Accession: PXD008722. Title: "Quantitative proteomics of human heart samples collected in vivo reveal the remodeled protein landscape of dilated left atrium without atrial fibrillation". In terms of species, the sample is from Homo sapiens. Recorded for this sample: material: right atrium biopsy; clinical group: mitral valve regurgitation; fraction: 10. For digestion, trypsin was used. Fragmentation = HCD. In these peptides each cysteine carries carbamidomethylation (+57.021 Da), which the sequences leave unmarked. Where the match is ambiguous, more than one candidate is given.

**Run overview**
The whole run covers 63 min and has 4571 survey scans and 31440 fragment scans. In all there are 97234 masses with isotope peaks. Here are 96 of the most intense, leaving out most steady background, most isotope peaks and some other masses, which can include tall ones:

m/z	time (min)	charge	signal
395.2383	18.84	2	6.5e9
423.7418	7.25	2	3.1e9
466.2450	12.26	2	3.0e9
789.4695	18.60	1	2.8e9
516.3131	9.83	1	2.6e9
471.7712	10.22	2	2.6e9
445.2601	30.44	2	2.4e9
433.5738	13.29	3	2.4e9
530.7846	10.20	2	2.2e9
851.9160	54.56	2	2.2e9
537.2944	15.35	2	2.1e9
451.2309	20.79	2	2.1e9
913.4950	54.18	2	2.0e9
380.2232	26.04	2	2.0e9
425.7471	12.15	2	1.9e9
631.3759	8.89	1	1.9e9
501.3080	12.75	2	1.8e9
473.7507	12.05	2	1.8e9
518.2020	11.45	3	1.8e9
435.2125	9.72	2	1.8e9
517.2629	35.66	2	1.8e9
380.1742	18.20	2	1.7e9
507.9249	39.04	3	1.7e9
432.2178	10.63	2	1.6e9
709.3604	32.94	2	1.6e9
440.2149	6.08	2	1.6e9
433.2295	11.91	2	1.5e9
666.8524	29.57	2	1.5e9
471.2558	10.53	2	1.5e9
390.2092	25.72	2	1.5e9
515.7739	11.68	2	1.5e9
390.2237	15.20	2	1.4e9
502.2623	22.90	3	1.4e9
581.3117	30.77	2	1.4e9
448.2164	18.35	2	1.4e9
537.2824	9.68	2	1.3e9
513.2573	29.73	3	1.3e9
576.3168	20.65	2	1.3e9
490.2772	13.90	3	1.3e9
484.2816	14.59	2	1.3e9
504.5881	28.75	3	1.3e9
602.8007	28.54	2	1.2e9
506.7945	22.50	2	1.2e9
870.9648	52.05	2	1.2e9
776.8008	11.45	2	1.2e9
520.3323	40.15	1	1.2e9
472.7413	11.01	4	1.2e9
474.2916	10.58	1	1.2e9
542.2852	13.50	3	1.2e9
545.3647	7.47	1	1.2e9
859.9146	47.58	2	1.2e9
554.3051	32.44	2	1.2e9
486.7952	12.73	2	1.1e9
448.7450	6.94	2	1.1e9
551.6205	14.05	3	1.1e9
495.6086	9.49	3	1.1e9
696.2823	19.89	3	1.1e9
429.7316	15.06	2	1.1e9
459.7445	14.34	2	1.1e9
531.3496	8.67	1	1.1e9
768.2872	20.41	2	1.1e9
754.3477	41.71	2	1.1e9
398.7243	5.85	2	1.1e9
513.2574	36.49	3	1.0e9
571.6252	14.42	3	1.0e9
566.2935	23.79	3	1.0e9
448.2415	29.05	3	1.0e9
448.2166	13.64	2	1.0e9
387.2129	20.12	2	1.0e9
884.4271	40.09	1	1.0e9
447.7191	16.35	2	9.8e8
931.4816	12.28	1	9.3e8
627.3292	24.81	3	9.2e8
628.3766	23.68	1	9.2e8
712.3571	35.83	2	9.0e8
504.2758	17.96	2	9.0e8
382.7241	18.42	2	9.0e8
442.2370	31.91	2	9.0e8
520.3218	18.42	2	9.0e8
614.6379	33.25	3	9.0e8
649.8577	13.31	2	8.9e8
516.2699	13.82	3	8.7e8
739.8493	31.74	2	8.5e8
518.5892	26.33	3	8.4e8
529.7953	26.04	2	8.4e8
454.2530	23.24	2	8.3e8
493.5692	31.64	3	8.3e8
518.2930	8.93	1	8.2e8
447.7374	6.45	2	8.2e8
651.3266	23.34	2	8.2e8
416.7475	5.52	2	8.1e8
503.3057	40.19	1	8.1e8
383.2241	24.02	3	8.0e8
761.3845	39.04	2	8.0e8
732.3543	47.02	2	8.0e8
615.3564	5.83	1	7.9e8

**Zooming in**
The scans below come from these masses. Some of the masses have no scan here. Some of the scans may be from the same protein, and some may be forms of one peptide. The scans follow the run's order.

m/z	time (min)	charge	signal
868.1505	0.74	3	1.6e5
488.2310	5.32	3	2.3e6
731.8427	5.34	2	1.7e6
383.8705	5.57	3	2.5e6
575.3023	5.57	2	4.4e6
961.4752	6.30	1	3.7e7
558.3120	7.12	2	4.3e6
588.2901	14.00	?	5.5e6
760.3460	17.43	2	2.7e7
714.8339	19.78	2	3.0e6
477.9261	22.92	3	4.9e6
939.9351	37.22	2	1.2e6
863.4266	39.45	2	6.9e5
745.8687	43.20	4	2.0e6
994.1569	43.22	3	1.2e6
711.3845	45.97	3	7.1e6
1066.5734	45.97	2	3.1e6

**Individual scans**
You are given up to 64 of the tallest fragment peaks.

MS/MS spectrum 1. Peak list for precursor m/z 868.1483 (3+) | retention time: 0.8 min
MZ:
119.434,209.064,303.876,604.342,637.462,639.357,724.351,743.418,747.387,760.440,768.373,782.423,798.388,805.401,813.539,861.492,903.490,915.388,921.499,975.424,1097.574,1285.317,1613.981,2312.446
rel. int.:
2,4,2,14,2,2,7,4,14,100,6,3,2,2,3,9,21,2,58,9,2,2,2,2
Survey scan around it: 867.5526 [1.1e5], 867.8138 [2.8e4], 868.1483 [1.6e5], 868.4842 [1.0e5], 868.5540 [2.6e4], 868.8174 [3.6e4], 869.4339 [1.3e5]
Fragment assignments: none
Ranking: unknown

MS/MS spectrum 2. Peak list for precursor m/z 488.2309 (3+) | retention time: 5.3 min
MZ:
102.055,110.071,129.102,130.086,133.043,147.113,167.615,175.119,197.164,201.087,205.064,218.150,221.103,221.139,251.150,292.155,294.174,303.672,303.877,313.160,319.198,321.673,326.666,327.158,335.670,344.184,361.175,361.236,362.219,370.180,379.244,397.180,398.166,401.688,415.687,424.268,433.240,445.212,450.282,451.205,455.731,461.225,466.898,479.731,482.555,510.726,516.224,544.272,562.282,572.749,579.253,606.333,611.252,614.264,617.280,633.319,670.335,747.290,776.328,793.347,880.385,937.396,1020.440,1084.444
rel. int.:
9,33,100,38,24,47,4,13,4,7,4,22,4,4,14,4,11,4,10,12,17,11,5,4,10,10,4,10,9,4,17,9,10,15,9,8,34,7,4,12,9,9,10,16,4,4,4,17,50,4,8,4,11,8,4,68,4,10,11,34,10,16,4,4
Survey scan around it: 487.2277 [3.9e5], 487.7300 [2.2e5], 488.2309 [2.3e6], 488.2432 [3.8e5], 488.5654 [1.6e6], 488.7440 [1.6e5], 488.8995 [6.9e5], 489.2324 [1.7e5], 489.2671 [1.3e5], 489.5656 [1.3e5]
Fragment assignments: 147.113 y1+ +K; 218.150 y2+ +A; 319.198 y3+ +T; 433.240 y4+ +N; 562.282 y5+ +E; 633.319 y6+ +A; 793.347 y7+ +C; 397.180 y7++; 880.385 y8+ +S; 937.396 y9+ +G; 1084.444 y10+ +M(ox); 611.252 y11++ +H; 379.244 b3+ +KIH; 292.155 b5++ +M(ox)G; 670.335 b6+ +S; 335.670 b6++; 415.687 b7++ +C; 451.205 b8++ +A; 572.749 b10++ +EN; 129.102 y1-H2O+; 130.086 y1-NH3+; 544.272 y5-H2O+; 776.328 y7-NH3+; 1020.440 y10-CH4SO+; 579.253 y11-CH4SO++; 361.236 b3-H2O+; 362.219 b3-NH3+; 606.333 b6-CH4SO+; 326.666 b6-H2O++; 327.158 b6-NH3++; 614.264 b11-H2O++; 466.898 p-CH4SO+++; 482.555 p-NH3+++; 201.087 int(AE); 205.064 int(M(ox)G); 251.150 int(IH); 102.055 immonium E; 110.071 immonium H; 133.043 immonium C(cam)
Ranking:
1. KIHM(ox)GSCAENTAK: 99%

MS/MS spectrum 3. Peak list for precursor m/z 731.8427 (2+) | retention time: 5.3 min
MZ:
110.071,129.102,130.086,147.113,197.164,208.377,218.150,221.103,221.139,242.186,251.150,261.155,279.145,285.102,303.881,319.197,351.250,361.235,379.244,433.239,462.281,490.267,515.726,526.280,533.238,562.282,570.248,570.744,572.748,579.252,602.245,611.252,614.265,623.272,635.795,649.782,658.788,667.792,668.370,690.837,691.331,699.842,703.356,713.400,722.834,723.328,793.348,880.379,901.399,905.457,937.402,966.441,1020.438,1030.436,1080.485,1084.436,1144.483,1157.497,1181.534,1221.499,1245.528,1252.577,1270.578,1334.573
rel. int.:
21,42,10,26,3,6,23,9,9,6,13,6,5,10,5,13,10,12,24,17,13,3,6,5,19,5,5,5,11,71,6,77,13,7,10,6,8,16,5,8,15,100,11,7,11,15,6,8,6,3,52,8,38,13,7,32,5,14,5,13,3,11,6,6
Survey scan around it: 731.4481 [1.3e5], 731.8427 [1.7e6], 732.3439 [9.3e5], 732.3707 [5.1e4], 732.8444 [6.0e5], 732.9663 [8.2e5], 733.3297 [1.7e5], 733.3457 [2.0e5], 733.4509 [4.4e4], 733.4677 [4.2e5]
The same neutral mass as scan 2, at another charge and at about the same time. The peaks in common include scan 2's y3+, y4+, y5+, y7+, y8+, y9+, y10+ and y11++.
Fragment assignments: 147.113 y1+ +K; 218.150 y2+ +A; 319.197 y3+ +T; 433.239 y4+ +N; 562.282 y5+ +E; 793.348 y7+ +CA; 880.379 y8+ +S; 937.402 y9+ +G; 1084.436 y10+ +M(ox); 1221.499 y11+ +H; 611.252 y11++; 1334.573 y12+ +I; 667.792 y12++; 242.186 b2+ +KI; 379.244 b3+ +H; 526.280 b4+ +M(ox); 901.399 b8+; 1030.436 b9+ +E; 515.726 b9++; 1144.483 b10+ +N; 572.748 b10++; 1245.528 b11+ +T; 623.272 b11++; 658.788 b12++ +A; 129.102 y1-H2O+; 130.086 y1-NH3+; 1020.438 y10-CH4SO+; 1157.497 y11-CH4SO+; 579.252 y11-CH4SO++; 602.245 y11-H2O++; 1270.578 y12-CH4SO+; 635.795 y12-CH4SO++; 361.235 b3-H2O+; 462.281 b4-CH4SO+; 966.441 b9-CH4SO+; 1080.485 b10-CH4SO+; 1181.534 b11-CH4SO+; 614.265 b11-H2O++; 1252.577 b12-CH4SO+; 649.782 b12-H2O++; 351.250 a3+; 699.842 p-CH4SO++; 722.834 p-H2O++; 723.328 p-NH3++; 251.150 int(IH); 285.102 int(HM(ox)); 110.071 immonium H
Ranking:
1. KIHM(ox)GSCAENTAK: 99%

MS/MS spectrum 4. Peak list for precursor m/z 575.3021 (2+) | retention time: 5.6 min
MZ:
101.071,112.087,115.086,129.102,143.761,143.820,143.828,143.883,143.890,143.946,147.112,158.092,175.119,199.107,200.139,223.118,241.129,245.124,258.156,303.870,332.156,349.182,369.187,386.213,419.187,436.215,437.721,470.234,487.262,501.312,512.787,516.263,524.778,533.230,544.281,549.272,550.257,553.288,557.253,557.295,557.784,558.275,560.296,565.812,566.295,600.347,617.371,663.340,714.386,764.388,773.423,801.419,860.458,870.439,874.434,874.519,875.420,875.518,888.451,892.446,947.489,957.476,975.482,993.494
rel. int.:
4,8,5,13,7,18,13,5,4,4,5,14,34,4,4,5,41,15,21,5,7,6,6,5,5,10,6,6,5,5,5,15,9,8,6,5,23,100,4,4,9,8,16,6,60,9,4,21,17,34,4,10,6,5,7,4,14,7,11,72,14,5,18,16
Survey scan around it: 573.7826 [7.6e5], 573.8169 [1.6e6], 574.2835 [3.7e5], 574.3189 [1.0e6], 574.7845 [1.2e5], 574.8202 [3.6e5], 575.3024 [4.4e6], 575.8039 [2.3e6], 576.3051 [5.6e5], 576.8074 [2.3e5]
Fragment assignments: 175.119 y1+ +R; 349.182 y3+ +SS; 436.215 y4+ +S; 550.257 y5+ +N; 663.340 y6+ +L; 764.388 y7+ +T; 892.446 y8+ +Q; 524.778 y9++ +R; 258.156 b2+ +TR; 386.213 b3+ +Q; 487.262 b4+ +T; 600.347 b5+ +L; 714.386 b6+ +N; 801.419 b7+ +S; 888.451 b8+ +S; 975.482 b9+ +S; 158.092 y1-NH3+; 245.124 y2-NH3+; 332.156 y3-NH3+; 419.187 y4-NH3+; 533.230 y5-NH3+; 874.434 y8-H2O+; 875.420 y8-NH3+; 437.721 y8-H2O++; 516.263 y9-NH3++; 241.129 b2-NH3+; 369.187 b3-NH3+; 470.234 b4-NH3+; 870.439 b8-H2O+; 957.476 b9-H2O+; 773.423 a7+; 860.458 a8+; 947.489 a9+; 566.295 p-H2O++; 101.071 immonium Q; 112.087 immonium R-NH3
Ranking:
1. TRQTLNSSSR: 99%

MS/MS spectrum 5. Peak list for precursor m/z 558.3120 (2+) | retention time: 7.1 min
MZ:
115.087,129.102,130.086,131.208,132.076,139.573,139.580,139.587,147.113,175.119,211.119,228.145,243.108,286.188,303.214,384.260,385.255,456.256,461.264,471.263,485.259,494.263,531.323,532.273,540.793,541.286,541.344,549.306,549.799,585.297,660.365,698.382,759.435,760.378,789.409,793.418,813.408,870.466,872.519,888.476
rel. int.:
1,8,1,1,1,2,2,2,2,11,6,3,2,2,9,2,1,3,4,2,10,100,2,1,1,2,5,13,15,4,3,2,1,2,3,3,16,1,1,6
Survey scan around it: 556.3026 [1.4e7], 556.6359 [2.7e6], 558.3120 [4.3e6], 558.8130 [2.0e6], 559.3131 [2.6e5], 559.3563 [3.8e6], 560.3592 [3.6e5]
Fragment assignments: 147.113 y1+ +K; 303.214 y2+ +R; 531.323 y4+ +LD; 660.365 y5+ +E; 789.409 y6+ +E; 888.476 y7+ +V; 228.145 b2+ +AR; 456.256 b4+ +VE; 585.297 b5+ +E; 698.382 b6+ +L; 813.408 b7+ +D; 485.259 b8++ +R; 129.102 y1-H2O+; 130.086 y1-NH3+; 286.188 y2-NH3+; 870.466 y7-H2O+; 211.119 b2-NH3+; 549.306 p-H2O++; 549.799 p-NH3++
Ranking:
1. ARVEELDRK: 99%

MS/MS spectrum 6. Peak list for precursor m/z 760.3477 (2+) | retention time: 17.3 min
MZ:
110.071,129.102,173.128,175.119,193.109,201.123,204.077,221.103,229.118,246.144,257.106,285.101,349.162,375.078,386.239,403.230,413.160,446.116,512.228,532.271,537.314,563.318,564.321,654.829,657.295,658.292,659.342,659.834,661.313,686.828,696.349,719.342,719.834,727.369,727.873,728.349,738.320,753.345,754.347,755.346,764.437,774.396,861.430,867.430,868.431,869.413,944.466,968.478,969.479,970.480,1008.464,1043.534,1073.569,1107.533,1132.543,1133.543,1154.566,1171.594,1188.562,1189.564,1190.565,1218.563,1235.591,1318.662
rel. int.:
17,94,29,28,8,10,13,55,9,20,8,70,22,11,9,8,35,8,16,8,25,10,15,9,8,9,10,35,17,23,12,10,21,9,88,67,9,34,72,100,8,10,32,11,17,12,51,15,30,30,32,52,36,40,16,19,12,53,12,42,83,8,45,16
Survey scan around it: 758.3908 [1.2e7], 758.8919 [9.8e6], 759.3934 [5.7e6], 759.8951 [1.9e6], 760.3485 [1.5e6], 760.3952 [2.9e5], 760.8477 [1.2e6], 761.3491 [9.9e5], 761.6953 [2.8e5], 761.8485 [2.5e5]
Fragment assignments: 175.119 y1+ +R; 403.230 y3+ +VE; 532.271 y4+ +E; 661.313 y5+ +E; 774.396 y6+ +I; 861.430 y7+ +S; 1008.464 y8+ +M(ox); 1107.533 y9+ +V; 1235.591 y10+ +Q; 686.828 y11++ +H; 285.101 b2+ +M(ox)H; 413.160 b3+ +Q; 512.228 b4+ +V; 944.466 y8-CH4SO+; 1043.534 y9-CH4SO+; 1171.594 y10-CH4SO+; 1218.563 y10-NH3+; 654.829 y11-CH4SO++; 221.103 b2-CH4SO+; 349.162 b3-CH4SO+; 257.106 a2+; 728.349 p-CH4SO++; 110.071 immonium H
Ranking:
1. M(ox)HQVM(ox)SIEEVER: 99%

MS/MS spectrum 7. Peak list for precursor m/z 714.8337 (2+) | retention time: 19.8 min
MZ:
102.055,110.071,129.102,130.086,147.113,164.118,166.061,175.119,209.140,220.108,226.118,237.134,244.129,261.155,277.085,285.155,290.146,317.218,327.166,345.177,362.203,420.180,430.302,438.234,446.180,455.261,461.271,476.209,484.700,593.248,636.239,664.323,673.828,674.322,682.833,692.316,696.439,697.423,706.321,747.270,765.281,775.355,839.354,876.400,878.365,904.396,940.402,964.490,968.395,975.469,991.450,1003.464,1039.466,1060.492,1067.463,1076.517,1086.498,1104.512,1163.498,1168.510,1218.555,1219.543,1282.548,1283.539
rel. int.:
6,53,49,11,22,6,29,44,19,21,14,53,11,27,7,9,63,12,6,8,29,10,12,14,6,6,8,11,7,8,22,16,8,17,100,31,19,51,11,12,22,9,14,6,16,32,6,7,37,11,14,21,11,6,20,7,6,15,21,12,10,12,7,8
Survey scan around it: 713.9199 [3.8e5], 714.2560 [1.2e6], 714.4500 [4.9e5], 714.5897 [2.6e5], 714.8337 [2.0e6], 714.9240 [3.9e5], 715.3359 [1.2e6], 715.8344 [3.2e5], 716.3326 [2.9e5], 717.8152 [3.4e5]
Fragment assignments: 147.113 y1+ +K; 261.155 y2+ +N; 362.203 y3+ +T; 461.271 y4+ +V; 446.180 b3+ +RCE; 593.248 b4+ +F; 692.316 b5+ +V; 839.354 b6+ +M(ox); 420.180 b6++; 968.395 b7+ +E; 484.700 b7++; 1067.463 b8+ +V; 1168.510 b9+ +T; 1282.548 b10+ +N; 129.102 y1-H2O+; 130.086 y1-NH3+; 244.129 y2-NH3+; 345.177 y3-NH3+; 775.355 b6-CH4SO+; 904.396 b7-CH4SO+; 1003.464 b8-CH4SO+; 1104.512 b9-CH4SO+; 1218.555 b10-CH4SO+; 664.323 a5+; 940.402 a7+; 1039.466 a8+; 682.833 p-CH4SO++; 706.321 p-NH3++; 102.055 immonium E
Ranking:
1. RCEFVM(ox)EVTNK: 99%

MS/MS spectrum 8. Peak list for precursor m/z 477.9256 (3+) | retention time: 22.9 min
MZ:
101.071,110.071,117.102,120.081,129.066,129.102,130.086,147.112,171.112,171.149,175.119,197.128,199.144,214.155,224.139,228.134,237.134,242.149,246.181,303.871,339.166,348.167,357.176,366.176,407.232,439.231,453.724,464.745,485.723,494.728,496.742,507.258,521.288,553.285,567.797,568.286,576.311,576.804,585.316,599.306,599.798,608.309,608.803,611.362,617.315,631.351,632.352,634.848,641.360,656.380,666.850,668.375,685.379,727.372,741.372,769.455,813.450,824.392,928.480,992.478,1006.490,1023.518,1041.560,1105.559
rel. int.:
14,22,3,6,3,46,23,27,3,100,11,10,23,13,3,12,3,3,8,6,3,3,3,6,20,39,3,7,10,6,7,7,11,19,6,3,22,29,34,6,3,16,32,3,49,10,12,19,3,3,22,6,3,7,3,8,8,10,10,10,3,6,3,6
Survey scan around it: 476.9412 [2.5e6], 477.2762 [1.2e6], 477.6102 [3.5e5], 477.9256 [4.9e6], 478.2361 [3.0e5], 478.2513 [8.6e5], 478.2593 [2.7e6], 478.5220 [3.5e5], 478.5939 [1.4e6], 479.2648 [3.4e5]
Fragment assignments: 147.112 y1+ +K; 246.181 y2+ +V; 507.258 y4+ +NM(ox); 439.231 y7++ +VRD; 992.478 y8+ +D; 496.742 y8++; 1105.559 y9+ +L; 553.285 y9++; 617.315 y10++ +Q; 666.850 y11++ +V; 199.144 b2+ +VV; 129.102 y1-H2O+; 130.086 y1-NH3+; 407.232 y7-CH4SO++; 928.480 y8-CH4SO+; 464.745 y8-CH4SO++; 1041.560 y9-CH4SO+; 521.288 y9-CH4SO++; 585.316 y10-CH4SO++; 608.309 y10-H2O++; 608.803 y10-NH3++; 634.848 y11-CH4SO++; 171.149 a2+; 214.155 int(QL-CO); 228.134 int(VQ); 242.149 int(QL); 357.176 int(QLD); 101.071 immonium Q
Ranking:
1. VVQLDVRDNM(ox)VK: 99%

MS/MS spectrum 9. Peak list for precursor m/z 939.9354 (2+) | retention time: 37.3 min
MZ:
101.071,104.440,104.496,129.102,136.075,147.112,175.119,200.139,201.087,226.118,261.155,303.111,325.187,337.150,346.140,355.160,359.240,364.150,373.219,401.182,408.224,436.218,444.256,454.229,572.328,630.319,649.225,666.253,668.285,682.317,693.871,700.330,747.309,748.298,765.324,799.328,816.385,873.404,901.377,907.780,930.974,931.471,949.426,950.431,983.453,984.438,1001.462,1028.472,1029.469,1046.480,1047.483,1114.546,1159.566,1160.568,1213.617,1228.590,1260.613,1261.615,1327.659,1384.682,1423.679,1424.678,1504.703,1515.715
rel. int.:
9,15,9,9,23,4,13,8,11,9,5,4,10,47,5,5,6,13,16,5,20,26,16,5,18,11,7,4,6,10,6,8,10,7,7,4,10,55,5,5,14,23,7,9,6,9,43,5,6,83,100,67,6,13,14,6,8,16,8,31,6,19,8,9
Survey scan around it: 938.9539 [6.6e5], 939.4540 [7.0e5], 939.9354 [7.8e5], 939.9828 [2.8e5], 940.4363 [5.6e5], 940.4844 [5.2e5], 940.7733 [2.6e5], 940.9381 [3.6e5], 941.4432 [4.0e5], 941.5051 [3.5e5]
Fragment assignments: 175.119 y1+ +R; 373.219 y3+ +PT; 444.256 y4+ +A; 630.319 y6+ +GQ(deam); 816.385 y8+ +GE; 873.404 y9+ +G; 1001.462 y10+ +Q; 1114.546 y11+ +L; 1213.617 y12+ +V; 1327.659 y13+ +N; 1384.682 y14+ +G; 1515.715 y15+ +M; 201.087 b2+ +EA; 364.150 b3+ +Y; 666.253 b6+ +MGN; 765.324 b7+ +V; 983.453 y10-H2O+; 984.438 y10-NH3+; 346.140 b3-H2O+; 649.225 b6-NH3+; 747.309 b7-H2O+; 748.298 b7-NH3+; 303.111 int(MGN); 355.160 int(GQ(deam)AP); 101.071 immonium Q; 136.075 immonium Y
Ranking:
1. EAYMGNVLQGGEGQ(deam)APTR: 98%

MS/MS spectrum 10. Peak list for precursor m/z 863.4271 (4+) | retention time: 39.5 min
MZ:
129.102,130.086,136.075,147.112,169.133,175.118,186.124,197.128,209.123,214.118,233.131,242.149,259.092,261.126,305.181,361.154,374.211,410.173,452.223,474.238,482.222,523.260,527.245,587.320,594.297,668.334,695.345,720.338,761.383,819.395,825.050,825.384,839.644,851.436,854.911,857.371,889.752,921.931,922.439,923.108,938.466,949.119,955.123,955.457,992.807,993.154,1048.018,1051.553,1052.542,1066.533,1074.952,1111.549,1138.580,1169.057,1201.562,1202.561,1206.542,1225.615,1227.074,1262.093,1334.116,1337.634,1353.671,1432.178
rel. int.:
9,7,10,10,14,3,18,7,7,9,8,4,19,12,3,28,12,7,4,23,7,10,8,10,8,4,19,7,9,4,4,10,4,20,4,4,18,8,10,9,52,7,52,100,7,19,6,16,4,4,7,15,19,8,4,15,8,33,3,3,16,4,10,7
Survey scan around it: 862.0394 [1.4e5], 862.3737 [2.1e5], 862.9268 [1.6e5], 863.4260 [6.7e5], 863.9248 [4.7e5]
Fragment assignments: 147.112 y1+ +K; 305.181 y3+ +GT; 1111.549 y19++; 1169.057 y20++ +D; 1262.093 y22++ +AD; 1334.116 y24++ +GS; 889.752 y24+++; 1432.178 y26++ +PV; 955.123 y26+++; 214.118 b2+ +NV; 361.154 b3+ +M(ox); 474.238 b4+ +L; 587.320 b5+ +L; 129.102 y1-H2O+; 130.086 y1-NH3+; 1353.671 y11-NH3+; 186.124 a2+; 374.211 int(M(ox)LL); 527.245 int(PVGSAD); 136.075 immonium Y; 955.457 y26+++ isotope
Ranking:
1. NVM(ox)LLPVGSADDGAHSQNEKLNRYNYIEGTK as its M+1 isotope: 90%

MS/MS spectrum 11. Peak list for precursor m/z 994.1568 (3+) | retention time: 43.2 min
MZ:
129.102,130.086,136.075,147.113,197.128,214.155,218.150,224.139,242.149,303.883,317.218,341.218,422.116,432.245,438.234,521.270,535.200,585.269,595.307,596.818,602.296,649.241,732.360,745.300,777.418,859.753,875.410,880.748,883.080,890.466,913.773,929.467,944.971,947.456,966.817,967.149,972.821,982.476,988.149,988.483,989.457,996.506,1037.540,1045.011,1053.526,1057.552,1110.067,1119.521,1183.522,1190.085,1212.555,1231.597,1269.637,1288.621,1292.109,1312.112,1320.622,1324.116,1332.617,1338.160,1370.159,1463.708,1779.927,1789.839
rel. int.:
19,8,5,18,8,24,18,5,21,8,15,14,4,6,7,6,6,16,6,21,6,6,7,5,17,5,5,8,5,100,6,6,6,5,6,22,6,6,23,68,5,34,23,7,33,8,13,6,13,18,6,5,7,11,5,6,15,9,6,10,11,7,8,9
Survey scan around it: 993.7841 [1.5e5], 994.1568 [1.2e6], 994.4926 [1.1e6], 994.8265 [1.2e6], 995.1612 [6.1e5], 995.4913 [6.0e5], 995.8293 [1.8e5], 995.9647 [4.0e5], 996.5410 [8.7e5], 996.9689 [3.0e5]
Fragment assignments: 147.113 y1+ +K; 218.150 y2+ +A; 317.218 y3+ +V; 432.245 y4+ +D; 595.307 y5+ +Y; 1057.552 y9+; 1269.637 y11+ +PD; 777.418 y13++ +KR; 1779.927 y15+ +PE; 890.466 y15++; 996.506 y17++ +PD; 1053.526 y18++ +N; 1110.067 y19++ +I; 1190.085 y20++ +C; 1320.622 y22++ +NM(ox); 880.748 y22+++; 1370.159 y23++ +V; 913.773 y23+++; 242.149 b2+ +QL; 341.218 b3+ +V; 602.296 b5+ +NM(ox); 875.410 b7+ +CI; 989.457 b8+ +N; 1332.617 b22++; 129.102 y1-H2O+; 130.086 y1-NH3+; 1045.011 y18-NH3++; 1288.621 y22-CH4SO++; 1312.112 y22-NH3++; 1338.160 y23-CH4SO++; 224.139 b2-H2O+; 438.234 b4-NH3+; 585.269 b5-NH3+; 745.300 b6-NH3+; 1183.522 b10-H2O+; 1324.116 b22-NH3++; 214.155 a2+; 972.821 p-CH4SO+++; 988.149 p-H2O+++; 988.483 p-NH3+++; 422.116 int(NM(ox)C); 535.200 int(NM(ox)CI); 136.075 immonium Y
Ranking:
1. QLVNM(ox)CINPDPEKRPDVTYVYDVAK: 99%

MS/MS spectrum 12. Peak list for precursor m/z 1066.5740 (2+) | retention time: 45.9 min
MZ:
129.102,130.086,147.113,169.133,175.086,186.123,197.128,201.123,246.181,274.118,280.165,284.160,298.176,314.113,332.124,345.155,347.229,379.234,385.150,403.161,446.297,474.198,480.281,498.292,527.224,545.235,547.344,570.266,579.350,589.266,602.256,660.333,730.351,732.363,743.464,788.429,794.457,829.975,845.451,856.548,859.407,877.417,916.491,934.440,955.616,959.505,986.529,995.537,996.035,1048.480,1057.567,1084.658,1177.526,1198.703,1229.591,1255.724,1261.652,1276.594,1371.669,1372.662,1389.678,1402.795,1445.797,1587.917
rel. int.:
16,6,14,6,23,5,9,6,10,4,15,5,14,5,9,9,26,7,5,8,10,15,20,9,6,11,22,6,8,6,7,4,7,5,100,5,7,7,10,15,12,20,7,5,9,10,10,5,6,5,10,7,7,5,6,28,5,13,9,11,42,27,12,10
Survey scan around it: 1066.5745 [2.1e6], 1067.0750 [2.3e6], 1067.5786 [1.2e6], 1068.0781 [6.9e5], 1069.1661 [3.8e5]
Fragment assignments: 147.113 y1+ +K; 246.181 y2+ +V; 347.229 y3+ +T; 446.297 y4+ +V; 547.344 y5+ +T; 743.464 y7+ +PV; 856.548 y8+ +I; 955.616 y9+ +V; 1084.658 y10+ +E; 1198.703 y11+ +N; 1255.724 y12+ +G; 1402.795 y13+ +F; 1587.917 y15+ +GK; 794.457 y15++; 829.975 y16++ +A; 995.537 y18++ +W(ox)E; 345.155 b3+ +AAW(ox); 474.198 b4+ +E; 545.235 b5+ +A; 602.256 b6+ +G; 730.351 b7+ +K; 877.417 b8+ +F; 934.440 b9+ +G; 1048.480 b10+ +N; 1177.526 b11+ +E; 589.266 b11++; 1276.594 b12+ +V; 1389.678 b13+ +I; 129.102 y1-H2O+; 130.086 y1-NH3+; 986.529 y18-H2O++; 527.224 b5-H2O+; 859.407 b8-H2O+; 1371.669 b13-H2O+; 1372.662 b13-NH3+; 1057.567 p-H2O++; 169.133 int(PV-CO); 186.123 int(GK); 197.128 int(PV); 201.123 int(VT); 274.118 int(AW(ox)); 280.165 int(PVT-H2O); 298.176 int(PVT); 314.113 int(W(ox)E-H2O); 332.124 int(W(ox)E); 385.150 int(AW(ox)E-H2O); 403.161 int(AW(ox)E); 498.292 int(PVTVT); 996.035 y18++ isotope
Ranking:
1. AAW(ox)EAGKFGNEVIPVTVTVK: 90%

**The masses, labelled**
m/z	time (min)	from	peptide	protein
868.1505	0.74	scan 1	unknown	-
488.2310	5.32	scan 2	KIHM(ox)GSCAENTAK	ACAT1
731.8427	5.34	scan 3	KIHM(ox)GSCAENTAK	ACAT1
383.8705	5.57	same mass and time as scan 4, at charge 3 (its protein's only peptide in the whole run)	TRQTLNSSSR	ARHGEF7 (or a close relative) (rests on one peptide)
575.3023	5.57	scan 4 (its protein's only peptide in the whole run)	TRQTLNSSSR	ARHGEF7 (or a close relative) (rests on one peptide)
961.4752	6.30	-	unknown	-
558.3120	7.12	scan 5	ARVEELDRK	SMC3
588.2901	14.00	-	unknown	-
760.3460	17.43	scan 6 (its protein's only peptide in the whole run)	M(ox)HQVM(ox)SIEEVER	CHMP6 (rests on one peptide)
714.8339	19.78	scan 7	RCEFVM(ox)EVTNK	UGP2
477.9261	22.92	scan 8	VVQLDVRDNM(ox)VK	AIFM1
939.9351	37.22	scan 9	EAYMGNVLQGGEGQ(deam)APTR	ACAT1
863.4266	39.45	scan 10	NVM(ox)LLPVGSADDGAHSQNEKLNRYNYIEGTK as its M+1 isotope	CNDP2
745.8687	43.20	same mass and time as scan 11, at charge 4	QLVNM(ox)CINPDPEKRPDVTYVYDVAK	NEK7
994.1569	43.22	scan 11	QLVNM(ox)CINPDPEKRPDVTYVYDVAK	NEK7
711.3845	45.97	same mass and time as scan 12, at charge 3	AAW(ox)EAGKFGNEVIPVTVTVK	ACAT1
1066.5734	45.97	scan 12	AAW(ox)EAGKFGNEVIPVTVTVK	ACAT1

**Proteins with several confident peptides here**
- Scans 2, 3, 9 and 12: 3 peptides of Acetyl-CoA acetyltransferase, mitochondrial (ACAT1, P24752). These scans cover residues 88-105, 190-202 and 224-243 of its 427 residues.